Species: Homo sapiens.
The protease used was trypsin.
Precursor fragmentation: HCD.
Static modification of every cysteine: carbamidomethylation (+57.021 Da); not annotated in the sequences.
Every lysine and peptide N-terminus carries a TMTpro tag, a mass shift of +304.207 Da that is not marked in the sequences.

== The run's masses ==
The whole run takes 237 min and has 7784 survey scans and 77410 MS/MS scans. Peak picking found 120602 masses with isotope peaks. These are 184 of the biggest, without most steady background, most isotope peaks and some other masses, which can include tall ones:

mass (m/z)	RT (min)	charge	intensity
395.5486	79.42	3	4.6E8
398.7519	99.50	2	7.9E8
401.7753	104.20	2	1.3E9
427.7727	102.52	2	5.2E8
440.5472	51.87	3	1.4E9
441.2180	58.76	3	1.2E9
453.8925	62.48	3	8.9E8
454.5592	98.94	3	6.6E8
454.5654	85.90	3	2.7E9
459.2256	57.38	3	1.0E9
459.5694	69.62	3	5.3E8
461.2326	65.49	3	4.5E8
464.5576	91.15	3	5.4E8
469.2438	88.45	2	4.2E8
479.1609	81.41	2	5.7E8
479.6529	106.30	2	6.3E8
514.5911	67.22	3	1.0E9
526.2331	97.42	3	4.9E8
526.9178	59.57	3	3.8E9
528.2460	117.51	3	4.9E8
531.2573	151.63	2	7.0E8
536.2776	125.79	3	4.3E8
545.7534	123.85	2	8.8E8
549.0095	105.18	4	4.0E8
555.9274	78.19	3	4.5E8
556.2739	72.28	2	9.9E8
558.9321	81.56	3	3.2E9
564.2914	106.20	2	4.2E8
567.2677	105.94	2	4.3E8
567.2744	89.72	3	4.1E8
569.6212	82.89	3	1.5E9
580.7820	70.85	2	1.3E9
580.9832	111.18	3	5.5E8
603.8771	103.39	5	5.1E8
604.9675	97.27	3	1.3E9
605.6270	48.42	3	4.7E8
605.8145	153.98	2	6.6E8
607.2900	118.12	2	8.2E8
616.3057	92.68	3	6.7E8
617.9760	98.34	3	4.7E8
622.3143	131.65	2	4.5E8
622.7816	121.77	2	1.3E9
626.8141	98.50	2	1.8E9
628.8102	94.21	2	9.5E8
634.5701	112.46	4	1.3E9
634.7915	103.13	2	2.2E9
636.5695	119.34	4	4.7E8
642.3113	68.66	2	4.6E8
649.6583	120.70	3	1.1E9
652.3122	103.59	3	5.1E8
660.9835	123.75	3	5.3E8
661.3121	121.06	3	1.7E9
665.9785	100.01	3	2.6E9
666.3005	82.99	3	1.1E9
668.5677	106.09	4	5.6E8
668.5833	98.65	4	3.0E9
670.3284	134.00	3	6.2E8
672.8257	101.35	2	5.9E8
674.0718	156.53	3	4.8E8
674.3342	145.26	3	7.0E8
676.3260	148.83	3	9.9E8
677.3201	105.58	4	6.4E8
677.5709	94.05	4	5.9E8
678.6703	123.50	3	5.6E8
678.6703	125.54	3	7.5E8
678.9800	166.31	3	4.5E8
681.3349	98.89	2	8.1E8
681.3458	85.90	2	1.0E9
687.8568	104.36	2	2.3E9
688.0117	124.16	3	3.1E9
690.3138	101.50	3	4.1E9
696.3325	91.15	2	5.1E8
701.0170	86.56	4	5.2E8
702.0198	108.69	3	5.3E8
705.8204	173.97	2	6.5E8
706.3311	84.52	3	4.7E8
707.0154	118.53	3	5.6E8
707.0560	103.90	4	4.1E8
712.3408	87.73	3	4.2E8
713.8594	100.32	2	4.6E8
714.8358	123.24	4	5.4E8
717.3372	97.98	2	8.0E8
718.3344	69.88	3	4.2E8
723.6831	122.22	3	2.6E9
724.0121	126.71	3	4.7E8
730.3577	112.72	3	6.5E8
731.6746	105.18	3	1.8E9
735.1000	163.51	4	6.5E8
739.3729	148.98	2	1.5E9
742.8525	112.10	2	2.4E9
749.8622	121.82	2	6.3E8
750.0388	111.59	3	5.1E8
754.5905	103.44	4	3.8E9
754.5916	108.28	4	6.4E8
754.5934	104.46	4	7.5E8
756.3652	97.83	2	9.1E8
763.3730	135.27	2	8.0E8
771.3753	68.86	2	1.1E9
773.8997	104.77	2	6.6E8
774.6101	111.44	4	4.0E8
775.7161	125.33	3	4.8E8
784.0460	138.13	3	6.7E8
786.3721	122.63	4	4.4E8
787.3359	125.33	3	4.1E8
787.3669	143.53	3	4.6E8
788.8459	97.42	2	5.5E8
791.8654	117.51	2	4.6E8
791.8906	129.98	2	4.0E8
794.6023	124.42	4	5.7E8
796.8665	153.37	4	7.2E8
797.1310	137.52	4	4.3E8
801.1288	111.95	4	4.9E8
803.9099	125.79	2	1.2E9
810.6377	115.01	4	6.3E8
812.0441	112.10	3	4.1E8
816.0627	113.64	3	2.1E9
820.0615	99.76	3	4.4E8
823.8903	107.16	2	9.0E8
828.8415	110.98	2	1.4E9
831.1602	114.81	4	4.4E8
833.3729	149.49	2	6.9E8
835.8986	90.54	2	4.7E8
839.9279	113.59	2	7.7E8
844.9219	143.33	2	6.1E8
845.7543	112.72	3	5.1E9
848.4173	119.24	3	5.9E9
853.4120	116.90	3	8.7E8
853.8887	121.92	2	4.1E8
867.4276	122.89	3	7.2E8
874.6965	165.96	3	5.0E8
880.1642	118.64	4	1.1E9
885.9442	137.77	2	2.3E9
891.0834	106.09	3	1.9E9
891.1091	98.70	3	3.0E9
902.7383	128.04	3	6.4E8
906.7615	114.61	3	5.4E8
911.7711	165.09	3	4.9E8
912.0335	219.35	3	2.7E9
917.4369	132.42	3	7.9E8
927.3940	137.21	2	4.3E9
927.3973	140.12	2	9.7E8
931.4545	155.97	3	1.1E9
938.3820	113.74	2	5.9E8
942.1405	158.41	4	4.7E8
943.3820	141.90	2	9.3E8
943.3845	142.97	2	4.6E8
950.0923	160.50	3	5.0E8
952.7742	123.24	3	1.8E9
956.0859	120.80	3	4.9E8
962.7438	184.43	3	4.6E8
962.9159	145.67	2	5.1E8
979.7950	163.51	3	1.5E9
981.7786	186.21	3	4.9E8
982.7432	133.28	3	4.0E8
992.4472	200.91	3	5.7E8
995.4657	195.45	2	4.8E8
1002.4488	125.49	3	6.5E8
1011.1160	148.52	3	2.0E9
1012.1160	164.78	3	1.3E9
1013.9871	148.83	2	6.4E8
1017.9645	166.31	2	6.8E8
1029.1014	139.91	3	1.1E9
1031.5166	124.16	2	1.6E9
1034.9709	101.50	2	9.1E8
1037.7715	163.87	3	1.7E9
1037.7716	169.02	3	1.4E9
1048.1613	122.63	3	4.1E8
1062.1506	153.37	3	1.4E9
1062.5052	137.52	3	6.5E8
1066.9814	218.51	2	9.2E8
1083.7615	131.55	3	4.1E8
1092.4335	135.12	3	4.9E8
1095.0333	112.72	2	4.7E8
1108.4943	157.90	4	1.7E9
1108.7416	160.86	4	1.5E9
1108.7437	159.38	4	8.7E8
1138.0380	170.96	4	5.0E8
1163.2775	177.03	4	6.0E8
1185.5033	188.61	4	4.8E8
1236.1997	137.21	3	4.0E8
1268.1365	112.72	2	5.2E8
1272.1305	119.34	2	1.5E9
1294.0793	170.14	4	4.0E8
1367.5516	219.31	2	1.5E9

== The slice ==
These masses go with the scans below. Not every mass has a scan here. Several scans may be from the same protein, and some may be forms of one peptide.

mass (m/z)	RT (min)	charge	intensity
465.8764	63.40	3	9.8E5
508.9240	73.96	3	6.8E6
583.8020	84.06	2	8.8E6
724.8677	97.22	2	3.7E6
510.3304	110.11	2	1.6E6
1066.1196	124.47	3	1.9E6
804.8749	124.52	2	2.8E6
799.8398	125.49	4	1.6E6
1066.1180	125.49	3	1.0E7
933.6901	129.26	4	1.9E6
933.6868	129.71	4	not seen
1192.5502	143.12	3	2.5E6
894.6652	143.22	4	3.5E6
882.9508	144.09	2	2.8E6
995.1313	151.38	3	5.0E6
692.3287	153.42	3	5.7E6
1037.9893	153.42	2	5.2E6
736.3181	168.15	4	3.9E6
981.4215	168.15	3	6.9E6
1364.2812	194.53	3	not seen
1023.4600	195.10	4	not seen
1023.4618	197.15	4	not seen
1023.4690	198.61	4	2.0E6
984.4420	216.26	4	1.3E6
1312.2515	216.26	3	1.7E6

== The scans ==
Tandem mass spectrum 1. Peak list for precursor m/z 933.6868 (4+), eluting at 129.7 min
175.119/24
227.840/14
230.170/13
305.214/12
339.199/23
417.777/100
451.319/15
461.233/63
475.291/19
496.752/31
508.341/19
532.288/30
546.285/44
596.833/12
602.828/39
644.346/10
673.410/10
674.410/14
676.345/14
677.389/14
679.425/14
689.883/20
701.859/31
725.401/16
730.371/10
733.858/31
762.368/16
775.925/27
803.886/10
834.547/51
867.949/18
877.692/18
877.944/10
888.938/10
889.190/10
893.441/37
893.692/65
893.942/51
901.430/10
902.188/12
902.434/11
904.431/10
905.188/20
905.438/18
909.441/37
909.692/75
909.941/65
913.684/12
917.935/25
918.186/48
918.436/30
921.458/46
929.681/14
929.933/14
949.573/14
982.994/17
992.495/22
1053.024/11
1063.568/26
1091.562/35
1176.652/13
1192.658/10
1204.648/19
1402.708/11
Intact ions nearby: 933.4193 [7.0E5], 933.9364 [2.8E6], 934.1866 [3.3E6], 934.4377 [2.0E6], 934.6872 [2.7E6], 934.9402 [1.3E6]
ID: RTDEDAVLM[Oxidation]DGM[Oxidation]TES[Phospho]DTASVNENGLGKR (less likely); else RTDEDAVLM[Oxidation]DGM[Oxidation]TESDTAS[Phospho]VNENGLGKR (less likely); else RTDEDAVLM[Oxidation]DGM[Oxidation]TESDT[Phospho]ASVNENGLGKR (less likely); else RTDEDAVLM[Oxidation]DGM[Oxidation]T[Phospho]ESDTASVNENGLGKR (less likely)
Source protein: a variant or close relative of RNA-binding protein FXR1 (FXR1, P51114)
Peaks accounted for, taking the likeliest candidate:
* 175.119 = y1
* 305.214 = cleaved tag
* 339.199 = b3²⁺
* 417.777 = y5²⁺
* 461.233 = b5²⁺
* 496.752 = b6²⁺
* 546.285 = b7²⁺
* 602.828 = b8²⁺
* 676.345 = b9²⁺
* 677.389 = b3
* 733.858 = b10²⁺
* 762.368 = b11²⁺
* 834.547 = y5
* 904.431 = b5-NH3
* 921.458 = b5
* 992.495 = b6
* 1063.568 = a7
* 1091.562 = b7
* 1176.652 = a8
* 1204.648 = b8
* 1402.708 = b10-CH4SO

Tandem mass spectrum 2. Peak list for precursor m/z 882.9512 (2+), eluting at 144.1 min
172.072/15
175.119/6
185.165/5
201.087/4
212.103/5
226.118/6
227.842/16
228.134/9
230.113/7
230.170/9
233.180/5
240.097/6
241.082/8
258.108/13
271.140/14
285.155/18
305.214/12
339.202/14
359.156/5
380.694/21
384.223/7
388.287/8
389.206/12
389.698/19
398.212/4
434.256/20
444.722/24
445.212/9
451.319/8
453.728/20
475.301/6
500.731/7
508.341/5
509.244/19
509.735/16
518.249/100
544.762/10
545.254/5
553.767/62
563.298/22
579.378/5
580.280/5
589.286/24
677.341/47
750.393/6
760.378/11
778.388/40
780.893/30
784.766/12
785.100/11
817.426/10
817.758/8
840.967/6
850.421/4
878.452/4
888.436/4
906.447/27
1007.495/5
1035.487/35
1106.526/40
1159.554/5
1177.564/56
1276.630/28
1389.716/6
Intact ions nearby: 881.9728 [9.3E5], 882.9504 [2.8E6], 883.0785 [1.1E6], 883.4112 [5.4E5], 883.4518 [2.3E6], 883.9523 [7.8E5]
ID: EENTQEAAVLNGVS (almost certain)
Source protein: RNA-binding protein FXR1 (FXR1, P51114)
Peaks accounted for:
* 271.140 = int. NGV
* 285.155 = int. LNG
* 305.214 = cleaved tag
* 359.156 = y4-NH3
* 384.223 = int. VLNG
* 434.256 = b1
* 563.298 = b2
* 677.341 = b3
* 750.393 = a4
* 760.378 = b4-H2O
* 778.388 = b4
* 878.452 = a5
* 888.436 = b5-H2O
* 906.447 = b5
* 1007.495 = a6
* 1035.487 = b6
* 1106.526 = b7
* 1159.554 = b8-H2O
* 1177.564 = b8
* 1276.630 = b9
* 1389.716 = b10

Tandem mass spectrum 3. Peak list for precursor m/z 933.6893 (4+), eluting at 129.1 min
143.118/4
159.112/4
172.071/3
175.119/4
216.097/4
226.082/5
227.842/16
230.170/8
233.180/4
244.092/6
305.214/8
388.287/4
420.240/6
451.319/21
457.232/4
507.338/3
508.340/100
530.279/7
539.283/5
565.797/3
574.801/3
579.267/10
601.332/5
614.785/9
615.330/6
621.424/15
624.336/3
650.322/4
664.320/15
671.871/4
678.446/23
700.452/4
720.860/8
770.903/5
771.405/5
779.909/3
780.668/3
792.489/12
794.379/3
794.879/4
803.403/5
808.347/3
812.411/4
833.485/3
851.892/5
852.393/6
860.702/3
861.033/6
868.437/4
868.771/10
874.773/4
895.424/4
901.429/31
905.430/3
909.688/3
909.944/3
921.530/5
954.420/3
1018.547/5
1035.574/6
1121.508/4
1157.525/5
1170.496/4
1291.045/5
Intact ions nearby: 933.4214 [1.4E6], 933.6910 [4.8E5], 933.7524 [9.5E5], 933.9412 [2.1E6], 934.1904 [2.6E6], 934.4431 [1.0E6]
ID: RRT[Phospho]DEDAVLM[Oxidation]DGM[Oxidation]TESDTASVNENGLGK (almost certain)
Source protein: a variant or close relative of RNA-binding protein FXR1 (FXR1, P51114)
Peaks accounted for:
* 172.071 = int. NG
* 216.097 = int. NE-CO
* 226.082 = int. NE-H2O
* 244.092 = int. NE
* 305.214 = cleaved tag
* 451.319 = y1
* 457.232 = b4²⁺
* 508.340 = y2
* 530.279 = b6-H3PO4²⁺
* 565.797 = b7-H3PO4²⁺
* 579.267 = b6²⁺
* 614.785 = b7²⁺
* 615.330 = b8-H3PO4²⁺
* 621.424 = y3
* 664.320 = b8²⁺
* 671.871 = b9-H3PO4²⁺
* 678.446 = y4
* 700.452 = b3-H3PO4
* 720.860 = b9²⁺
* 792.489 = y5
* 794.379 = b10²⁺
* 794.879 = b10²⁺ 13C
* 851.892 = b11²⁺
* 852.393 = b11²⁺ 13C
* 921.530 = y6
* 1018.547 = y7-NH3
* 1035.574 = y7
* 1157.525 = b6
* 1291.045 = b20-NH3²⁺

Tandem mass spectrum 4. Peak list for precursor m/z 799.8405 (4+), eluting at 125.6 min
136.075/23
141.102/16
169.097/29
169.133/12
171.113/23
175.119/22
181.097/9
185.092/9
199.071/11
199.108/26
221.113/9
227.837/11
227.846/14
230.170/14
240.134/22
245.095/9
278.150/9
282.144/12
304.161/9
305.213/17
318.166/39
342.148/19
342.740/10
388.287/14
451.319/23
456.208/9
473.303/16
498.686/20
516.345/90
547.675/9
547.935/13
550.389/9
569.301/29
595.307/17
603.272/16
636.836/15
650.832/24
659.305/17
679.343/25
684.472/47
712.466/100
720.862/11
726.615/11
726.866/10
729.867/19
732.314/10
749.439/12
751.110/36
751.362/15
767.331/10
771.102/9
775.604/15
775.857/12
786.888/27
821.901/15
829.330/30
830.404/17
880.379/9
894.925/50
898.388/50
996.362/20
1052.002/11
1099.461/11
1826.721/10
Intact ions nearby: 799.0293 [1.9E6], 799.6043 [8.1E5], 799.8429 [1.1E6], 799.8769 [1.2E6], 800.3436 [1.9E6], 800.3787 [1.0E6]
ID: RGPNYTSGYGTNSELSNPS[Phospho]ETES[Phospho]ER (more likely than not); else RGPNYTSGYGTNSELSNPS[Phospho]ET[Phospho]ESER (less likely)
Source protein: RNA-binding protein FXR1 (FXR1, P51114)
Peaks accounted for, taking the likeliest candidate:
* 136.075 = immonium Y
* 175.119 = y1
* 304.161 = y2
* 305.213 = cleaved tag
* 498.686 = y8-H3PO4²⁺
* 547.675 = y8²⁺
* 569.301 = b8²⁺
* 603.272 = y5-H3PO4
* 650.832 = b9²⁺
* 679.343 = b10²⁺
* 720.862 = b11-H2O²⁺
* 729.867 = b11²⁺
* 732.314 = y6-H3PO4
* 786.888 = b12²⁺
* 830.404 = b13²⁺
* 894.925 = b14²⁺
* 996.362 = y8-H3PO4
* 1052.002 = b17²⁺

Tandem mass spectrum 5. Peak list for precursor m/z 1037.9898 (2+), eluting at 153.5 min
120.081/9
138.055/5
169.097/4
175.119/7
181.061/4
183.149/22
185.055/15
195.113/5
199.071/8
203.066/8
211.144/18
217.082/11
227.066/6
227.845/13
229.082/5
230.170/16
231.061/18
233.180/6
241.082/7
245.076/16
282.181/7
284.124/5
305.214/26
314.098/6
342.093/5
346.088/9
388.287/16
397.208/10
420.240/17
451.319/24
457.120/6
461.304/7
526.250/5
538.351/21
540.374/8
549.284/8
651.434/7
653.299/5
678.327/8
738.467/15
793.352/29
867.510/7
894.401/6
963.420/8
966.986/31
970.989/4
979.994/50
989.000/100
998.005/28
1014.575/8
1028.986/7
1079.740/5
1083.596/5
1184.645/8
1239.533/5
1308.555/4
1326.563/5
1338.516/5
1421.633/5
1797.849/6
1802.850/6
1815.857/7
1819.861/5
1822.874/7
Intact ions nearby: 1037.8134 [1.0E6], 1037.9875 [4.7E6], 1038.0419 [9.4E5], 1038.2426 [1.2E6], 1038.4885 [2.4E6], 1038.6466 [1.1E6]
ID: DEEDTS[Phospho]FESLSK (almost certain)
Source protein: TRAF family member-associated NF-kappa-B activator (TANK, Q92844)
Peaks accounted for:
* 120.081 = immonium F
* 305.214 = cleaved tag
* 420.240 = b1
* 451.319 = y1
* 538.351 = y2
* 549.284 = b2
* 651.434 = y3
* 678.327 = b3
* 738.467 = y4
* 793.352 = b4
* 867.510 = y5
* 894.401 = b5
* 963.420 = b6-H3PO4
* 989.000 = prec-H3PO4²⁺
* 1014.575 = y6
* 1028.986 = prec-H2O²⁺
* 1083.596 = y7-H3PO4
* 1184.645 = y8-H3PO4
* 1239.533 = b8-H3PO4
* 1326.563 = b9-H3PO4

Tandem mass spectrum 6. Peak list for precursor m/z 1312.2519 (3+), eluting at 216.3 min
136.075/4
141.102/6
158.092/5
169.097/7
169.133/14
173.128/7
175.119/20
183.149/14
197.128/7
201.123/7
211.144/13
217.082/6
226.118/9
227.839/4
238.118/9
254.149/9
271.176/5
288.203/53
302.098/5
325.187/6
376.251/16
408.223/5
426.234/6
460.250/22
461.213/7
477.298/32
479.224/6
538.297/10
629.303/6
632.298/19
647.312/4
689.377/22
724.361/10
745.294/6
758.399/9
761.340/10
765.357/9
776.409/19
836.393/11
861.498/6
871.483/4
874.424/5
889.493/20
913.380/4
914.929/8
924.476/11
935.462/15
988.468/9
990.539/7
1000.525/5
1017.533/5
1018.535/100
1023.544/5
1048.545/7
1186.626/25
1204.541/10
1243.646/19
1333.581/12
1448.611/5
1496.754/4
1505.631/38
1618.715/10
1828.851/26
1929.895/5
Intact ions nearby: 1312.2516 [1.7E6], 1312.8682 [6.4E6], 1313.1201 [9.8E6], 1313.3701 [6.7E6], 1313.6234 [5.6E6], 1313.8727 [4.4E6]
ID: TDEDAVLM[Oxidation]DGM[Oxidation]TESDTAS[Phospho]VNENGLVTVADYISR (less likely); else TDEDAVLM[Oxidation]DGM[Oxidation]TES[Phospho]DTASVNENGLVTVADYISR (less likely); else TDEDAVLM[Oxidation]DGM[Oxidation]T[Phospho]ESDTASVNENGLVTVADYISR (less likely); else TDEDAVLM[Oxidation]DGM[Oxidation]TESDT[Phospho]ASVNENGLVTVADYISR (less likely)
Source protein: RNA-binding protein FXR1 (FXR1, P51114)
Peaks accounted for, taking the likeliest candidate:
* 136.075 = immonium Y
* 158.092 = y1-NH3
* 175.119 = y1
* 538.297 = y4
* 724.361 = y6
* 765.357 = b4
* 836.393 = b5
* 924.476 = y8
* 935.462 = b6
* 1023.544 = y9
* 1048.545 = b7

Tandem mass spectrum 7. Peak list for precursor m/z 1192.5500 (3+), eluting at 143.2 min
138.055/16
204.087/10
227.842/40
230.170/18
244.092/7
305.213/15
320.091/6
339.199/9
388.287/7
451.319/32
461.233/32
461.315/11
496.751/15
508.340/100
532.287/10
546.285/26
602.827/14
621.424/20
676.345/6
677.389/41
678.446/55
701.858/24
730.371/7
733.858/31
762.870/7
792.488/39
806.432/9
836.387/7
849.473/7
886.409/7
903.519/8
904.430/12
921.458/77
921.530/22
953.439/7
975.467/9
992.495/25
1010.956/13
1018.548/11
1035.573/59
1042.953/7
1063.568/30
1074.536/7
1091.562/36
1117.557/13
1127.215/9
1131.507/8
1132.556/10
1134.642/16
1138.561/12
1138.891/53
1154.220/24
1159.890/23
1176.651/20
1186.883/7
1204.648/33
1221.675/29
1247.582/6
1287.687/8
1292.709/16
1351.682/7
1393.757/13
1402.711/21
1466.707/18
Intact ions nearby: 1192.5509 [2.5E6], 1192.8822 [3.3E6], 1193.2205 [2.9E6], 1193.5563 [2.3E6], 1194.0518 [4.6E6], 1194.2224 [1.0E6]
Compared with scan 3, this peptide measures about 156.10 Da lighter. The peaks in common include scan 3's y1, y2, y3, y4, y5, y6 and y7.
ID: RTDEDAVLM[Oxidation]DGM[Oxidation]TES[Phospho]DTASVNENGLGK (highly likely); else RTDEDAVLM[Oxidation]DGM[Oxidation]T[Phospho]ESDTASVNENGLGK (less likely)
Source protein: a variant or close relative of RNA-binding protein FXR1 (FXR1, P51114)
Peaks accounted for, taking the likeliest candidate:
* 244.092 = int. NE
* 305.213 = cleaved tag
* 320.091 = int. M[Oxidation]DG
* 339.199 = b3²⁺
* 451.319 = y1
* 461.233 = b5²⁺
* 461.315 = b1
* 496.751 = b6²⁺
* 508.340 = y2
* 546.285 = b7²⁺
* 602.827 = b8²⁺
* 621.424 = y3
* 676.345 = b9²⁺
* 677.389 = b3
* 678.446 = y4
* 733.858 = b10²⁺
* 792.488 = y5
* 806.432 = b4
* 886.409 = b13²⁺
* 903.519 = y6-H2O
* 904.430 = b5-NH3
* 921.458 = b5
* 921.530 = y6
* 953.439 = y15²⁺
* 975.467 = b6-NH3
* 992.495 = b6
* 1018.548 = y7-NH3
* 1035.573 = y7
* 1042.953 = b16-H3PO4²⁺
* 1063.568 = a7
* 1074.536 = b7-NH3
* 1091.562 = b7
* 1134.642 = y8
* 1159.890 = prec-H3PO4³⁺
* 1176.651 = a8
* 1186.883 = prec-NH3³⁺
* 1204.648 = b8
* 1221.675 = y9
* 1287.687 = b9-CH4SO
* 1292.709 = y10
* 1351.682 = b9
* 1393.757 = y11
* 1402.711 = b10-CH4SO
* 1466.707 = b10

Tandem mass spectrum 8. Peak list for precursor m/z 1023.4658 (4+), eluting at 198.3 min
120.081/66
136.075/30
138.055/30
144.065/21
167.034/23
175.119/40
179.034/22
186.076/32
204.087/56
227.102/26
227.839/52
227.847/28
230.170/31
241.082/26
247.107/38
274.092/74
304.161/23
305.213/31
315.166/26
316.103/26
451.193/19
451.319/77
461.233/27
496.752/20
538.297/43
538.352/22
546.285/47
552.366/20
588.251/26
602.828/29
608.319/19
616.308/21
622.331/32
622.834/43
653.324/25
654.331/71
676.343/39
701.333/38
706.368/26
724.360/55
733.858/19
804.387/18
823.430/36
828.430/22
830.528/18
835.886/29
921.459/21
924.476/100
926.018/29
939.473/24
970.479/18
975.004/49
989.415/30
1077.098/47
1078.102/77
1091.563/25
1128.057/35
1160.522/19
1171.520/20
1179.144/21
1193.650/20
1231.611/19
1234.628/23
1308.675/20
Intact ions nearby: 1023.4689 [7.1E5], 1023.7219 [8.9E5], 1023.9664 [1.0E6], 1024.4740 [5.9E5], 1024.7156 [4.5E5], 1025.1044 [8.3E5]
ID: RTDEDAVLM[Oxidation]DGM[Oxidation]TES[Phospho]DTASVNENGLVTVADYISR (less likely); else RTDEDAVLM[Oxidation]DGM[Oxidation]TESDTAS[Phospho]VNENGLVTVADYISR (less likely); else RTDEDAVLM[Oxidation]DGM[Oxidation]TESDT[Phospho]ASVNENGLVTVADYISR (less likely); else RTDEDAVLM[Oxidation]DGM[Oxidation]T[Phospho]ESDTASVNENGLVTVADYISR (less likely)
Source protein: RNA-binding protein FXR1 (FXR1, P51114)
Peaks accounted for, taking the likeliest candidate:
* 136.075 = immonium Y
* 175.119 = y1
* 305.213 = cleaved tag
* 461.233 = b5²⁺
* 496.752 = b6²⁺
* 538.297 = y4
* 546.285 = b7²⁺
* 602.828 = b8²⁺
* 653.324 = y5
* 676.343 = b9²⁺
* 724.360 = y6
* 733.858 = b10²⁺
* 823.430 = y7
* 835.886 = b12²⁺
* 921.459 = b5
* 924.476 = y8
* 1091.563 = b7
* 1160.522 = y21²⁺
* 1193.650 = y11

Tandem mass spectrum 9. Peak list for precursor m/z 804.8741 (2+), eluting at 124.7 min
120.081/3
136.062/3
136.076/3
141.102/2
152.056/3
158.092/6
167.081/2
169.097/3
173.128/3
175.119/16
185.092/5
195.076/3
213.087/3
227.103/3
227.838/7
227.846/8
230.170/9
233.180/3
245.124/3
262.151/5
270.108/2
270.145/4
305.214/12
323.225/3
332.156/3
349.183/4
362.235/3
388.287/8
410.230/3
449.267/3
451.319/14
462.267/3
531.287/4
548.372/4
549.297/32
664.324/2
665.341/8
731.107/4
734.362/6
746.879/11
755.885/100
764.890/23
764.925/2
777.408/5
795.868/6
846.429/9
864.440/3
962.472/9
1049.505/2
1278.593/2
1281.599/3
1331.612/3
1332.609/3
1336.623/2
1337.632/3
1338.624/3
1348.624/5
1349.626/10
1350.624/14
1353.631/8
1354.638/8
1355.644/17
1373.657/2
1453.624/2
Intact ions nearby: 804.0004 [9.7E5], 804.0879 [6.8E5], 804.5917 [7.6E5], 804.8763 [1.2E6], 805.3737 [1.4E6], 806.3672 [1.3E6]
ID: GSTDS[Phospho]LDSLSSR (highly likely)
Source protein: Neurabin-1 (PPP1R9A, Q9ULJ8)
Peaks accounted for:
* 158.092 = y1-NH3
* 175.119 = y1
* 245.124 = y2-NH3
* 262.151 = y2
* 305.214 = cleaved tag
* 332.156 = y3-NH3
* 349.183 = y3
* 362.235 = b1
* 449.267 = b2
* 462.267 = y4
* 531.287 = y5-H2O
* 549.297 = y5
* 664.324 = y6
* 665.341 = b4
* 734.362 = b5-H3PO4
* 755.885 = prec-H3PO4²⁺
* 777.408 = y7
* 795.868 = prec-H2O²⁺
* 846.429 = y8-H3PO4
* 962.472 = b7-H3PO4
* 1049.505 = b8-H3PO4

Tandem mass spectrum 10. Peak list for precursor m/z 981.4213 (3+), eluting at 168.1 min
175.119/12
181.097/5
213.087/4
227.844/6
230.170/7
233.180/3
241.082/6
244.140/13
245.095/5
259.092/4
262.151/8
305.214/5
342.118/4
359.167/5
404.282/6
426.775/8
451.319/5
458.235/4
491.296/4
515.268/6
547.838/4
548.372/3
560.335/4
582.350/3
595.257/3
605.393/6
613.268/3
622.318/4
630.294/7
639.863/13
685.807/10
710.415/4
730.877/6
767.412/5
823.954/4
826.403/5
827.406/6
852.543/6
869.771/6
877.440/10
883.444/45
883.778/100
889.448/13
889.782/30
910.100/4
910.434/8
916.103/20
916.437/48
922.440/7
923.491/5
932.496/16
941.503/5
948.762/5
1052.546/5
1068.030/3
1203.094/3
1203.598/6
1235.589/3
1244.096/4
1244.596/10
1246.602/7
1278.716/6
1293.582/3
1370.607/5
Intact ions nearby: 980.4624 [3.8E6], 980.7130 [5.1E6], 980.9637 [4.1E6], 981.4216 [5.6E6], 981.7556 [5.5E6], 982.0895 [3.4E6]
ID: KDELS[Phospho]DWS[Phospho]LAGEDDRDS[Phospho]R (almost certain)
Source protein: RNA-binding protein FXR1 (FXR1, P51114)
Peaks accounted for:
* 175.119 = y1
* 244.140 = y2-H3PO4
* 305.214 = cleaved tag
* 342.118 = y2
* 359.167 = y3-H3PO4
* 426.775 = b2²⁺
* 491.296 = b3²⁺
* 515.268 = y4-H3PO4
* 547.838 = b4²⁺
* 582.350 = b5-H3PO4²⁺
* 630.294 = y5-H3PO4
* 639.863 = b6-H3PO4²⁺
* 852.543 = b2
* 948.762 = prec-H3PO4³⁺
* 1278.716 = b6-H3PO4

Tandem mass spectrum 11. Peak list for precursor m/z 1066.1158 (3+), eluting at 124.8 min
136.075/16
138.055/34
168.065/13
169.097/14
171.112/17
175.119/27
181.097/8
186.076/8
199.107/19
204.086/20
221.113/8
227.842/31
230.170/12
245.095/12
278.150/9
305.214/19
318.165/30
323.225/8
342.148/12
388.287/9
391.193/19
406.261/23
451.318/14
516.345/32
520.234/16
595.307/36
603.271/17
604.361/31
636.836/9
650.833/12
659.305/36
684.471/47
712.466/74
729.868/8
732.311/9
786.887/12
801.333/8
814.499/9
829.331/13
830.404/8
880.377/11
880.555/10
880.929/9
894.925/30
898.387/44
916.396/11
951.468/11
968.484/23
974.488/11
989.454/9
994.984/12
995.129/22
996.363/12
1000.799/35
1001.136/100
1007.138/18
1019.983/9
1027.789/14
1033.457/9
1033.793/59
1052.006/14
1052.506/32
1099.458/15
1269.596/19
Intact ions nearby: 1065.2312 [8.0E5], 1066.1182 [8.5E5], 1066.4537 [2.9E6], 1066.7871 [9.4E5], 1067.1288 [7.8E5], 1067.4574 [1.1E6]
ID: RGPNYTSGYGTNSELSNPS[Phospho]ET[Phospho]ESER (highly likely)
Source protein: RNA-binding protein FXR1 (FXR1, P51114)
Peaks accounted for:
* 136.075 = immonium Y
* 175.119 = y1
* 305.214 = cleaved tag
* 391.193 = y3
* 520.234 = y4
* 603.271 = y5-H3PO4
* 650.833 = b9²⁺
* 729.868 = b11²⁺
* 732.311 = y6-H3PO4
* 786.887 = b12²⁺
* 830.404 = b13²⁺
* 894.925 = b14²⁺
* 951.468 = b15²⁺
* 994.984 = b16²⁺
* 996.363 = y8-H3PO4
* 1033.457 = prec-H3PO4³⁺
* 1052.006 = b17²⁺
* 1052.506 = b17²⁺ 13C

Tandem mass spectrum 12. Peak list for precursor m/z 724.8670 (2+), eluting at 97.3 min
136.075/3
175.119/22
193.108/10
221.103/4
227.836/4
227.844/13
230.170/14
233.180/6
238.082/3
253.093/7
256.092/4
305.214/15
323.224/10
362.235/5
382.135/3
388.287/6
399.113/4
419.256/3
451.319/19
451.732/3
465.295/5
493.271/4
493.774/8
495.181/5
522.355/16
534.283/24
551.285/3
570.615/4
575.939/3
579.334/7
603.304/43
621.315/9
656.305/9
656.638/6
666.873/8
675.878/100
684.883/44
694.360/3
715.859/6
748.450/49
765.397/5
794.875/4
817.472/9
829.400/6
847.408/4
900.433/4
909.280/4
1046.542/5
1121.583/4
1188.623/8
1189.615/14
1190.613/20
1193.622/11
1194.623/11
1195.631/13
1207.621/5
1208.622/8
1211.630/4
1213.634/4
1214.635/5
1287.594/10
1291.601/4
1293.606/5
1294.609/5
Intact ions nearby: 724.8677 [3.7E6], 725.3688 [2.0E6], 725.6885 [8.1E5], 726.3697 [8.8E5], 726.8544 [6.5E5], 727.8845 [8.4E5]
ID: GGDS[Phospho]PEAK (almost certain)
Source protein: Epidermal growth factor receptor kinase substrate 8-like protein 2 (EPS8L2, Q9H6S3)
Peaks accounted for:
* 305.214 = cleaved tag
* 362.235 = b1
* 419.256 = b2
* 451.319 = y1
* 522.355 = y2
* 534.283 = b3
* 603.304 = b4-H3PO4
* 675.878 = prec-H3PO4²⁺
* 715.859 = prec-H2O²⁺
* 748.450 = y4
* 817.472 = y5-H3PO4
* 829.400 = b6-H3PO4
* 900.433 = b7-H3PO4

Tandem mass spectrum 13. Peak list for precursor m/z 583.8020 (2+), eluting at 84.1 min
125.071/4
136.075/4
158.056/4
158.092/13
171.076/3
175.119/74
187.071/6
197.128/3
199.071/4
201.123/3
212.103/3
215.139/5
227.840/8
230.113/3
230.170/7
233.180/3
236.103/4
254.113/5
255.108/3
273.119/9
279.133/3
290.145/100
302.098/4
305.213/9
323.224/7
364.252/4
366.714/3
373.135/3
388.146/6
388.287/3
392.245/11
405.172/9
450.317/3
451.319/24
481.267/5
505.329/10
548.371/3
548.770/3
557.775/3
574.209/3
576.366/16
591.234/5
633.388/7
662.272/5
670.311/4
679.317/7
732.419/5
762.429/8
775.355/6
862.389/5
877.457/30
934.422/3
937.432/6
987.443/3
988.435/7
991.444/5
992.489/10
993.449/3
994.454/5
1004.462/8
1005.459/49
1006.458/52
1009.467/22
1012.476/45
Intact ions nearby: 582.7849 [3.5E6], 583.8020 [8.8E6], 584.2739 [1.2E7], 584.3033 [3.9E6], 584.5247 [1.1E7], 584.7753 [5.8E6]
ID: SLAGEDDR (almost certain)
Source protein: RNA-binding protein FXR1 (FXR1, P51114)
Peaks accounted for:
* 158.092 = y1-NH3
* 175.119 = y1
* 187.071 = int. GE
* 273.119 = y2-NH3
* 290.145 = y2
* 302.098 = int. GED
* 305.213 = cleaved tag
* 364.252 = a1
* 373.135 = int. AGED
* 388.146 = y3-NH3
* 392.245 = b1
* 405.172 = y3
* 505.329 = b2
* 548.371 = a3
* 574.209 = y5-NH3
* 576.366 = b3
* 591.234 = y5
* 633.388 = b4
* 662.272 = y6
* 762.429 = b5
* 775.355 = y7
* 877.457 = b6
* 992.489 = b7

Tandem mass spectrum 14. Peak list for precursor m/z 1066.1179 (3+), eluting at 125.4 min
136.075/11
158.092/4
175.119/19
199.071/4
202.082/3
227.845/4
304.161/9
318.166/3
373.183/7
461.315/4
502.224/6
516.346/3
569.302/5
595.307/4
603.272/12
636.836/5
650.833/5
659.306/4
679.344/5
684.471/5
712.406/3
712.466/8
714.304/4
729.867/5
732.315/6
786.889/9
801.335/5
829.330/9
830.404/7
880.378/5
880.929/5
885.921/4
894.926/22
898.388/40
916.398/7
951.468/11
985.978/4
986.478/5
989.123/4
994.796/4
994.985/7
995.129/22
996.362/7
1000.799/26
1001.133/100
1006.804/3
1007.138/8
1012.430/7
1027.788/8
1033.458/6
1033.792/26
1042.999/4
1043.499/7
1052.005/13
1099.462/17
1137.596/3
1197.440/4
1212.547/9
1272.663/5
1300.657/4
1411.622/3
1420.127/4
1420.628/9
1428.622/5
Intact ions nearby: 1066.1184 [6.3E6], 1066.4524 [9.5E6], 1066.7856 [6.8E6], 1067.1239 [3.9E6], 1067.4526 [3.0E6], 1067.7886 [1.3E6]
The same precursor as scan 11. A modification may sit on another residue here, which would move the fragments between the two sites. Shared peaks include scan 11's b9²⁺, b11²⁺, b12²⁺, b13²⁺, b14²⁺, b15²⁺ and y1.
ID: RGPNYTSGYGTNSELS[Phospho]NPSETES[Phospho]ER (more likely than not); else RGPNYTSGYGTNSELSNPS[Phospho]ETES[Phospho]ER (less likely)
Source protein: RNA-binding protein FXR1 (FXR1, P51114)
Peaks accounted for, taking the likeliest candidate:
* 136.075 = immonium Y
* 158.092 = y1-NH3
* 175.119 = y1
* 304.161 = y2
* 373.183 = y3-H3PO4
* 461.315 = b1
* 502.224 = y4-H3PO4
* 569.302 = b8²⁺
* 603.272 = y5-H3PO4
* 650.833 = b9²⁺
* 679.344 = b10²⁺
* 712.406 = b4-NH3
* 729.867 = b11²⁺
* 732.315 = y6-H3PO4
* 786.889 = b12²⁺
* 830.404 = b13²⁺
* 885.921 = b14-H2O²⁺
* 894.926 = b14²⁺
* 916.398 = y8-H3PO4
* 951.468 = b15²⁺
* 985.978 = b16-H3PO4²⁺
* 986.478 = b16-H3PO4²⁺ 13C
* 996.362 = y8-H2O
* 1033.458 = prec-H3PO4³⁺
* 1042.999 = b17-H3PO4²⁺
* 1043.499 = b17-H3PO4²⁺ 13C
* 1137.596 = b8
* 1197.440 = y10-H3PO4
* 1272.663 = a9
* 1300.657 = b9

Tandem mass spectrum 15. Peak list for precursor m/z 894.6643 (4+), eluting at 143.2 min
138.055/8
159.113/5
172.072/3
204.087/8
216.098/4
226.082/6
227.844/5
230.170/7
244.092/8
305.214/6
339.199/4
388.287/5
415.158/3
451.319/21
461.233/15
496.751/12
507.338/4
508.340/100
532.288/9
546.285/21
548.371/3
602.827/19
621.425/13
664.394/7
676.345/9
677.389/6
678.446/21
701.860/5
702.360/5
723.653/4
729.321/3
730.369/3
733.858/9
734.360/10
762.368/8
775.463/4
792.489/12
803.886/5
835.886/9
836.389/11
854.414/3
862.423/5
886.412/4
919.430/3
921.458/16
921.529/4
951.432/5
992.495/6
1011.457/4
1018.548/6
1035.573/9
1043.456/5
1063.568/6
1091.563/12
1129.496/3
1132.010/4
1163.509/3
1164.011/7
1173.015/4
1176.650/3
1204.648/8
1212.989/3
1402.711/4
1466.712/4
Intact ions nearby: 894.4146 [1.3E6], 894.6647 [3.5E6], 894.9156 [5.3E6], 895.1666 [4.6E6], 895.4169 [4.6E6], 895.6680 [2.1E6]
ID: RTDEDAVLM[Oxidation]DGM[Oxidation]TES[Phospho]DTASVNENGLGK (about even); else RTDEDAVLM[Oxidation]DGM[Oxidation]TESDTAS[Phospho]VNENGLGK (less likely); else RTDEDAVLM[Oxidation]DGM[Oxidation]TESDT[Phospho]ASVNENGLGK (less likely)
Source protein: a variant or close relative of RNA-binding protein FXR1 (FXR1, P51114)
Peaks accounted for, taking the likeliest candidate:
* 172.072 = int. NG
* 216.098 = int. NE-CO
* 226.082 = int. NE-H2O
* 244.092 = int. NE
* 305.214 = cleaved tag
* 339.199 = b3²⁺
* 415.158 = int. NENG
* 451.319 = y1
* 461.233 = b5²⁺
* 496.751 = b6²⁺
* 508.340 = y2
* 546.285 = b7²⁺
* 602.827 = b8²⁺
* 621.425 = y3
* 676.345 = b9²⁺
* 677.389 = b3
* 678.446 = y4
* 733.858 = b10²⁺
* 734.360 = b10²⁺ 13C
* 762.368 = b11²⁺
* 775.463 = y5-NH3
* 792.489 = y5
* 835.886 = b12²⁺
* 836.389 = b12²⁺ 13C
* 886.412 = b13²⁺
* 921.458 = b5
* 921.529 = y6
* 992.495 = b6
* 1018.548 = y7-NH3
* 1035.573 = y7
* 1063.568 = a7
* 1091.563 = b7
* 1176.650 = a8
* 1204.648 = b8
* 1212.989 = b19-NH3²⁺
* 1402.711 = b10-CH4SO
* 1466.712 = b10

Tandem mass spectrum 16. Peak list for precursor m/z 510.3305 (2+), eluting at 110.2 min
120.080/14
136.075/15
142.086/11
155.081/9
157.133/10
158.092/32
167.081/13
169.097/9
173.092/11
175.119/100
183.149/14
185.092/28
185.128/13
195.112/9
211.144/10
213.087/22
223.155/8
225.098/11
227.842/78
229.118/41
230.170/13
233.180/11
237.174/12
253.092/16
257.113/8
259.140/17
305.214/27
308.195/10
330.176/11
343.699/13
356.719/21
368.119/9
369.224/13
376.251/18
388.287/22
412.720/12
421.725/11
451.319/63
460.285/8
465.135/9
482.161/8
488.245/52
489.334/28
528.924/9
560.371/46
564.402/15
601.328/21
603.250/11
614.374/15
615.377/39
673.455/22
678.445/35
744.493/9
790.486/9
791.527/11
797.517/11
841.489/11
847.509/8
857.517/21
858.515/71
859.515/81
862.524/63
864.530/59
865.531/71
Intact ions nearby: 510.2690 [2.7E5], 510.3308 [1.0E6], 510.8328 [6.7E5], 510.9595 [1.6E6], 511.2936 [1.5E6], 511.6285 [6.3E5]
ID: AIAIATR (almost certain)
Source protein: N-alpha-acetyltransferase 16, NatA auxiliary subunit (NAA16, Q6N069)
Peaks accounted for:
* 158.092 = y1-NH3
* 175.119 = y1
* 259.140 = y2-NH3
* 305.214 = cleaved tag
* 330.176 = y3-NH3
* 376.251 = b1
* 460.285 = y4
* 489.334 = b2
* 560.371 = b3
* 673.455 = b4
* 744.493 = b5

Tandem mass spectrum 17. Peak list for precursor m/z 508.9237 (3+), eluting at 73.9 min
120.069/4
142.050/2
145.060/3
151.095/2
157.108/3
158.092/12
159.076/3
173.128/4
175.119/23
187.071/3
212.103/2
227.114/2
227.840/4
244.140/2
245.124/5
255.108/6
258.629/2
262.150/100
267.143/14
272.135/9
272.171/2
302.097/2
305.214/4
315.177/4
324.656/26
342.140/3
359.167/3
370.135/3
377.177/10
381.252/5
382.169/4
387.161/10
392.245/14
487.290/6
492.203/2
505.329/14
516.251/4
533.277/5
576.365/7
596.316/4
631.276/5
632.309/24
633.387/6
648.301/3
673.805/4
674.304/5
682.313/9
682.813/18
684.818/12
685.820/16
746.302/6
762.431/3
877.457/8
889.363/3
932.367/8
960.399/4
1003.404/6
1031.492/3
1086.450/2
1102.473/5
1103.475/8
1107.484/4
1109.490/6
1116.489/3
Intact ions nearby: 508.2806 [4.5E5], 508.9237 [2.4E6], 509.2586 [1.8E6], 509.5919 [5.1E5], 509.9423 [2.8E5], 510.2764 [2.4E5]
Compared with scan 13, the neutral mass is about 358.16 Da heavier. Shared peaks include that scan's b1, b2, b3, b4, b5, b6 and y1. Moved by the same mass: scan 13's y2 to 648.301 (y5 here).
ID: SLAGEDDRDSR (almost certain)
Source protein: RNA-binding protein FXR1 (FXR1, P51114)
Peaks accounted for:
* 157.108 = y1-H2O
* 158.092 = y1-NH3
* 159.076 = int. GE-CO
* 175.119 = y1
* 187.071 = int. GE
* 244.140 = y2-H2O
* 245.124 = y2-NH3
* 258.629 = y4-NH3²⁺
* 262.150 = y2
* 267.143 = y4²⁺
* 272.135 = int. DR
* 302.097 = int. GED
* 305.214 = cleaved tag
* 324.656 = y5²⁺
* 359.167 = y3-H2O
* 377.177 = y3
* 382.169 = y6²⁺
* 387.161 = int. DDR
* 392.245 = b1
* 505.329 = b2
* 516.251 = y4-NH3
* 533.277 = y4
* 576.365 = b3
* 631.276 = y5-NH3
* 632.309 = b9²⁺
* 633.387 = b4
* 648.301 = y5
* 746.302 = y6-NH3
* 762.431 = b5
* 877.457 = b6
* 932.367 = y8-NH3
* 1003.404 = y9-NH3
* 1116.489 = y10-NH3

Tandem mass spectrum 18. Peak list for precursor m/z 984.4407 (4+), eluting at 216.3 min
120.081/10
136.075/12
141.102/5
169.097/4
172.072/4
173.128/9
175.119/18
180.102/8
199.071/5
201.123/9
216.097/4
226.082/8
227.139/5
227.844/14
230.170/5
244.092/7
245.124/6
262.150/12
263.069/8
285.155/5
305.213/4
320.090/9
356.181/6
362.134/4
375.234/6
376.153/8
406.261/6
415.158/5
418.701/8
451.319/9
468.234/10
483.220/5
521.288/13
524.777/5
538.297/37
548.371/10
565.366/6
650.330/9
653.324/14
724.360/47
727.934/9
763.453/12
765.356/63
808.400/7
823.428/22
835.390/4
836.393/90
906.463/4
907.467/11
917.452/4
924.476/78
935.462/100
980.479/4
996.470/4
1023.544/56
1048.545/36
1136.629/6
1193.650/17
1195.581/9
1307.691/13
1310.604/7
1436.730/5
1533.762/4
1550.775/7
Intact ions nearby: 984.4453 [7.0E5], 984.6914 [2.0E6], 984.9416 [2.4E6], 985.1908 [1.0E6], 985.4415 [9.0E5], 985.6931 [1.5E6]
ID: TDEDAVLM[Oxidation]DGM[Oxidation]TES[Phospho]DTASVNENGLVTVADYISR (less likely); else TDEDAVLM[Oxidation]DGM[Oxidation]TESDTAS[Phospho]VNENGLVTVADYISR (less likely); else TDEDAVLM[Oxidation]DGM[Oxidation]T[Phospho]ESDTASVNENGLVTVADYISR (less likely); else TDEDAVLM[Oxidation]DGM[Oxidation]TESDT[Phospho]ASVNENGLVTVADYISR (less likely)
Source protein: RNA-binding protein FXR1 (FXR1, P51114)
Peaks accounted for, taking the likeliest candidate:
* 136.075 = immonium Y
* 172.072 = int. NG
* 173.128 = int. VT-CO
* 175.119 = y1
* 201.123 = int. VT
* 216.097 = int. NE-CO
* 226.082 = int. NE-H2O
* 244.092 = int. NE
* 245.124 = y2-NH3
* 262.150 = y2
* 263.069 = int. M[Oxidation]D
* 285.155 = int. NGL
* 305.213 = cleaved tag
* 320.090 = int. M[Oxidation]DG
* 375.234 = y3
* 376.153 = int. LM[Oxidation]D
* 406.261 = b1
* 415.158 = int. NENG
* 521.288 = b2
* 538.297 = y4
* 650.330 = b3
* 653.324 = y5
* 724.360 = y6
* 765.356 = b4
* 808.400 = a5
* 823.428 = y7
* 836.393 = b5
* 906.463 = y8-H2O
* 907.467 = a6
* 917.452 = b6-H2O
* 924.476 = y8
* 935.462 = b6
* 1023.544 = y9
* 1048.545 = b7
* 1136.629 = y10
* 1193.650 = y11
* 1195.581 = b8
* 1307.691 = y12
* 1310.604 = b9
* 1436.730 = y13
* 1533.762 = y14-NH3
* 1550.775 = y14

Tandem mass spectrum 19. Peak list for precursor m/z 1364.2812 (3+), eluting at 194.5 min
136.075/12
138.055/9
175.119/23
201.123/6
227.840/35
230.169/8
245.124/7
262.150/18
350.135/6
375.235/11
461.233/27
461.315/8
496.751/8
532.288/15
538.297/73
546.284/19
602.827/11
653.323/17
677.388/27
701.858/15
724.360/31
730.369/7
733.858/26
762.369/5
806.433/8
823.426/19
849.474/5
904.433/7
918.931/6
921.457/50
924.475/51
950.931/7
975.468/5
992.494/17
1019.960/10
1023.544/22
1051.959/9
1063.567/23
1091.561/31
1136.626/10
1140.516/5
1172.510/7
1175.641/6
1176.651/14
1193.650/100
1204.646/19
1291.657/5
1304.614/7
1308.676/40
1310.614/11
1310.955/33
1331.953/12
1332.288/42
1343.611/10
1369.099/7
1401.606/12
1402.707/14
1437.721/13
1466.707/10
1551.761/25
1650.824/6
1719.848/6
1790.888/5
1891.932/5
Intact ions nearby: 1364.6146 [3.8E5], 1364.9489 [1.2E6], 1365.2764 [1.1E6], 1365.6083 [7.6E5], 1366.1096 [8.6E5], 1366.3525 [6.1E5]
ID: RTDEDAVLM[Oxidation]DGM[Oxidation]TESDT[Phospho]ASVNENGLVTVADYISR (about even); else RTDEDAVLM[Oxidation]DGM[Oxidation]TESDTAS[Phospho]VNENGLVTVADYISR (less likely); else RTDEDAVLM[Oxidation]DGM[Oxidation]TES[Phospho]DTASVNENGLVTVADYISR (less likely)
Source protein: RNA-binding protein FXR1 (FXR1, P51114)
Peaks accounted for, taking the likeliest candidate:
* 136.075 = immonium Y
* 175.119 = y1
* 201.123 = int. VT
* 245.124 = y2-NH3
* 262.150 = y2
* 350.135 = int. ADY
* 375.235 = y3
* 461.233 = b5²⁺
* 461.315 = b1
* 496.751 = b6²⁺
* 538.297 = y4
* 546.284 = b7²⁺
* 602.827 = b8²⁺
* 653.323 = y5
* 677.388 = b3
* 724.360 = y6
* 733.858 = b10²⁺
* 762.369 = b11²⁺
* 806.433 = b4
* 823.426 = y7
* 904.433 = b5-NH3
* 921.457 = b5
* 924.475 = y8
* 950.931 = b14²⁺
* 975.468 = b6-NH3
* 992.494 = b6
* 1023.544 = y9
* 1051.959 = b16²⁺
* 1063.567 = a7
* 1091.561 = b7
* 1136.626 = y10
* 1172.510 = b19-H3PO4²⁺
* 1175.641 = y11-H2O
* 1176.651 = a8
* 1193.650 = y11
* 1204.646 = b8
* 1402.707 = b10-CH4SO
* 1466.707 = b10
* 1719.848 = y16-NH3
* 1790.888 = y17-NH3

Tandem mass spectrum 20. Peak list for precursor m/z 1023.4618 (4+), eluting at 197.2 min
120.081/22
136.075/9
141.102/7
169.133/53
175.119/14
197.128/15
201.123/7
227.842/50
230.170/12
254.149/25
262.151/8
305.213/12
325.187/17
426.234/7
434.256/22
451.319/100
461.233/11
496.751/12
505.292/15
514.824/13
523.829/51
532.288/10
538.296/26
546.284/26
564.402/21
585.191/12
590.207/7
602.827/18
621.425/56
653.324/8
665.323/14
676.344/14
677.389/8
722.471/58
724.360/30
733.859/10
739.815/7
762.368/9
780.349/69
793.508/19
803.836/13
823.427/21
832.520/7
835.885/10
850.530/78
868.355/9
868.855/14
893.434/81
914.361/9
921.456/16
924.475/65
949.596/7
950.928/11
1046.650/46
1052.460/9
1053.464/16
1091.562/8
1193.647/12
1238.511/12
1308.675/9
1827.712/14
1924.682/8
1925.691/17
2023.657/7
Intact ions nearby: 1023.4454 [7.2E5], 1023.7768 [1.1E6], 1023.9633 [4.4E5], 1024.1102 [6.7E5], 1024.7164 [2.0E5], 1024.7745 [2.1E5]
ID: RTDEDAVLM[Oxidation]DGM[Oxidation]TESDTAS[Phospho]VNENGLVTVADYISR (about even); else RTDEDAVLM[Oxidation]DGM[Oxidation]TES[Phospho]DTASVNENGLVTVADYISR (less likely); else RTDEDAVLM[Oxidation]DGM[Oxidation]TESDT[Phospho]ASVNENGLVTVADYISR (less likely)
Source protein: RNA-binding protein FXR1 (FXR1, P51114)
Peaks accounted for, taking the likeliest candidate:
* 136.075 = immonium Y
* 175.119 = y1
* 262.151 = y2
* 305.213 = cleaved tag
* 461.233 = b5²⁺
* 496.751 = b6²⁺
* 538.296 = y4
* 546.284 = b7²⁺
* 602.827 = b8²⁺
* 653.324 = y5
* 676.344 = b9²⁺
* 677.389 = b3
* 724.360 = y6
* 733.859 = b10²⁺
* 762.368 = b11²⁺
* 823.427 = y7
* 835.885 = b12²⁺
* 921.456 = b5
* 924.475 = y8
* 950.928 = b14²⁺
* 1091.562 = b7
* 1193.647 = y11

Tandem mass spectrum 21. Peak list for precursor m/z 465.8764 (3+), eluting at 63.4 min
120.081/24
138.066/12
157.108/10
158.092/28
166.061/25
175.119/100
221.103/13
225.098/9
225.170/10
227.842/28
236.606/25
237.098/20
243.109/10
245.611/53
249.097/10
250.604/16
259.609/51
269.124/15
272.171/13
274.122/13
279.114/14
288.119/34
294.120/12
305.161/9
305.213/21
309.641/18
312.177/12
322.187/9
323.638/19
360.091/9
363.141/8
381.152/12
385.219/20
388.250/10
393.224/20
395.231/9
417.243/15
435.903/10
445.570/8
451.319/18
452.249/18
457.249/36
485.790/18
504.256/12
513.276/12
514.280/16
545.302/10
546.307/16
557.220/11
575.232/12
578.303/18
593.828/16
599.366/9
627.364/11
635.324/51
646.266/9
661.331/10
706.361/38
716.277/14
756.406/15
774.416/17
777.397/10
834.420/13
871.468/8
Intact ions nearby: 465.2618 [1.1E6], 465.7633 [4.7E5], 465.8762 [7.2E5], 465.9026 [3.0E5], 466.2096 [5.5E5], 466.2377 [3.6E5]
ID: unidentified

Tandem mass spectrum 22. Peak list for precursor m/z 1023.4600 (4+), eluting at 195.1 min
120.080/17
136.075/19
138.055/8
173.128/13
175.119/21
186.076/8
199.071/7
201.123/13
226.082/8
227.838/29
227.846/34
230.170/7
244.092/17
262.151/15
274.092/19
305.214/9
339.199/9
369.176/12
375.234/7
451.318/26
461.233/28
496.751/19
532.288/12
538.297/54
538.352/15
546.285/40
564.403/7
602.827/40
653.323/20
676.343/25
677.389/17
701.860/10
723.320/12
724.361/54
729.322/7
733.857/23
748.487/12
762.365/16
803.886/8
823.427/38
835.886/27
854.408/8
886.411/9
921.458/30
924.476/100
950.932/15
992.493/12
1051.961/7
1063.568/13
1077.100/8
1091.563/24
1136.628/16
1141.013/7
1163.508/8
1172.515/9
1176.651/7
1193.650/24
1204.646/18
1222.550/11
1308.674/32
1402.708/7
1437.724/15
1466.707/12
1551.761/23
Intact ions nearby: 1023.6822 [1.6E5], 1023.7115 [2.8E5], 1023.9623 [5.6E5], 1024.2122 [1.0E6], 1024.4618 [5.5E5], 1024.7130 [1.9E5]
ID: RTDEDAVLM[Oxidation]DGM[Oxidation]TESDTAS[Phospho]VNENGLVTVADYISR (about even); else RTDEDAVLM[Oxidation]DGM[Oxidation]TESDT[Phospho]ASVNENGLVTVADYISR (less likely); else RTDEDAVLM[Oxidation]DGM[Oxidation]TES[Phospho]DTASVNENGLVTVADYISR (less likely)
Source protein: RNA-binding protein FXR1 (FXR1, P51114)
Peaks accounted for, taking the likeliest candidate:
* 136.075 = immonium Y
* 173.128 = int. VT-CO
* 175.119 = y1
* 201.123 = int. VT
* 226.082 = int. NE-H2O
* 244.092 = int. NE
* 262.151 = y2
* 305.214 = cleaved tag
* 339.199 = b3²⁺
* 375.234 = y3
* 461.233 = b5²⁺
* 496.751 = b6²⁺
* 538.297 = y4
* 546.285 = b7²⁺
* 602.827 = b8²⁺
* 653.323 = y5
* 676.343 = b9²⁺
* 677.389 = b3
* 724.361 = y6
* 733.857 = b10²⁺
* 762.365 = b11²⁺
* 823.427 = y7
* 835.886 = b12²⁺
* 886.411 = b13²⁺
* 921.458 = b5
* 924.476 = y8
* 950.932 = b14²⁺
* 992.493 = b6
* 1051.961 = b16²⁺
* 1063.568 = a7
* 1091.563 = b7
* 1136.628 = y10
* 1172.515 = b19-H3PO4²⁺
* 1176.651 = a8
* 1193.650 = y11
* 1204.646 = b8
* 1402.708 = b10-CH4SO
* 1466.707 = b10

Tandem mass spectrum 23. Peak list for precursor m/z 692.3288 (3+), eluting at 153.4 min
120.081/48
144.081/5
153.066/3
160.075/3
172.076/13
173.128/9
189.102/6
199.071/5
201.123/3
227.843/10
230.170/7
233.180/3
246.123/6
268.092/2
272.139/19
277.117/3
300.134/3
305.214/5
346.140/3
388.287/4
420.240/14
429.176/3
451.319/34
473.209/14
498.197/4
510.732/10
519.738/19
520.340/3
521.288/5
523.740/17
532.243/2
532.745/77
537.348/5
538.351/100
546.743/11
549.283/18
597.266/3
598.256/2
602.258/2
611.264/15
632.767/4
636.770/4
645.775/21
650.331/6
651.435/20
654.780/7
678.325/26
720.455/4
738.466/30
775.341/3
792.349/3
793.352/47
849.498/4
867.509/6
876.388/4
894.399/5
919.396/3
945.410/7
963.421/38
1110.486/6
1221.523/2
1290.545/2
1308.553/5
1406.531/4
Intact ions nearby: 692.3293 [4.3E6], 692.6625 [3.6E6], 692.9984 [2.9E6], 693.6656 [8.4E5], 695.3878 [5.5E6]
The same neutral mass as scan 5, at another charge and at about the same time. Shared peaks include that scan's b3, b4, b5, y1, y2, y3, y4 and y5.
ID: DEEDTS[Phospho]FESLSK (almost certain)
Source protein: TRAF family member-associated NF-kappa-B activator (TANK, Q92844)
Peaks accounted for:
* 120.081 = immonium F
* 173.128 = int. SL-CO
* 201.123 = int. SL
* 277.117 = int. FE
* 305.214 = cleaved tag
* 420.240 = b1
* 451.319 = y1
* 520.340 = y2-H2O
* 521.288 = a2
* 538.351 = y2
* 549.283 = b2
* 650.331 = a3
* 651.435 = y3
* 678.325 = b3
* 720.455 = y4-H2O
* 738.466 = y4
* 775.341 = b4-H2O
* 793.352 = b4
* 849.498 = y5-H2O
* 867.509 = y5
* 876.388 = b5-H2O
* 894.399 = b5
* 963.421 = b6-H3PO4
* 1110.486 = b7-H3PO4
* 1406.531 = b9-H2O

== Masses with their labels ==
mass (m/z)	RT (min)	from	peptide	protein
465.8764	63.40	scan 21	unknown	-
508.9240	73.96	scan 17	SLAGEDDRDSR	FXR1
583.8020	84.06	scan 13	SLAGEDDR	FXR1
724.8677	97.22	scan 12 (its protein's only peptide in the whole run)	GGDS[Phospho]PEAK	EPS8L2 (rests on one peptide)
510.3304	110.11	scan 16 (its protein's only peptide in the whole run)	AIAIATR	NAA16 (rests on one peptide)
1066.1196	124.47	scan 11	RGPNYTSGYGTNSELSNPS[Phospho]ET[Phospho]ESER	FXR1
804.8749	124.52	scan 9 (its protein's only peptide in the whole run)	GSTDS[Phospho]LDSLSSR	PPP1R9A (rests on one peptide)
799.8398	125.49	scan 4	RGPNYTSGYGTNSELSNPS[Phospho]ETES[Phospho]ER (site uncertain)	FXR1
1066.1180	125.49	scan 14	RGPNYTSGYGTNSELS[Phospho]NPSETES[Phospho]ER (site uncertain)	FXR1
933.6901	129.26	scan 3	RRT[Phospho]DEDAVLM[Oxidation]DGM[Oxidation]TESDTASVNENGLGK	a variant or close relative of FXR1
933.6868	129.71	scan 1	RTDEDAVLM[Oxidation]DGM[Oxidation]TES[Phospho]DTASVNENGLGKR (site uncertain)	a variant or close relative of FXR1
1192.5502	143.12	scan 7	RTDEDAVLM[Oxidation]DGM[Oxidation]TES[Phospho]DTASVNENGLGK (site uncertain)	a variant or close relative of FXR1
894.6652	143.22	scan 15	RTDEDAVLM[Oxidation]DGM[Oxidation]TES[Phospho]DTASVNENGLGK (site uncertain)	a variant or close relative of FXR1
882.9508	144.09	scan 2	EENTQEAAVLNGVS	FXR1
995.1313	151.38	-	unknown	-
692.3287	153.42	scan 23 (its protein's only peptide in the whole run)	DEEDTS[Phospho]FESLSK	TANK (rests on one peptide)
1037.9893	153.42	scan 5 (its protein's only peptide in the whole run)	DEEDTS[Phospho]FESLSK	TANK (rests on one peptide)
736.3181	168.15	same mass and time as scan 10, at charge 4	KDELS[Phospho]DWS[Phospho]LAGEDDRDS[Phospho]R	FXR1
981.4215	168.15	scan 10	KDELS[Phospho]DWS[Phospho]LAGEDDRDS[Phospho]R	FXR1
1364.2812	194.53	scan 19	RTDEDAVLM[Oxidation]DGM[Oxidation]TESDT[Phospho]ASVNENGLVTVADYISR (site uncertain)	FXR1
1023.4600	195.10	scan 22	RTDEDAVLM[Oxidation]DGM[Oxidation]TESDTAS[Phospho]VNENGLVTVADYISR (site uncertain)	FXR1
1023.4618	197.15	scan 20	RTDEDAVLM[Oxidation]DGM[Oxidation]TESDTAS[Phospho]VNENGLVTVADYISR (site uncertain)	FXR1
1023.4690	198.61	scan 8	RTDEDAVLM[Oxidation]DGM[Oxidation]TES[Phospho]DTASVNENGLVTVADYISR (site uncertain)	FXR1
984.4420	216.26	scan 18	TDEDAVLM[Oxidation]DGM[Oxidation]TES[Phospho]DTASVNENGLVTVADYISR (site uncertain)	FXR1
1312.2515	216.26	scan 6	TDEDAVLM[Oxidation]DGM[Oxidation]TESDTAS[Phospho]VNENGLVTVADYISR (site uncertain)	FXR1

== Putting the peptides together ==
- Scans 1, 2, 3, 4, 6, 7, 8, 10, 11, 13, 14, 15, 17, 18, 19, 20 and 22: 10 peptides of RNA-binding protein FXR1 (FXR1, P51114) or of its close relatives.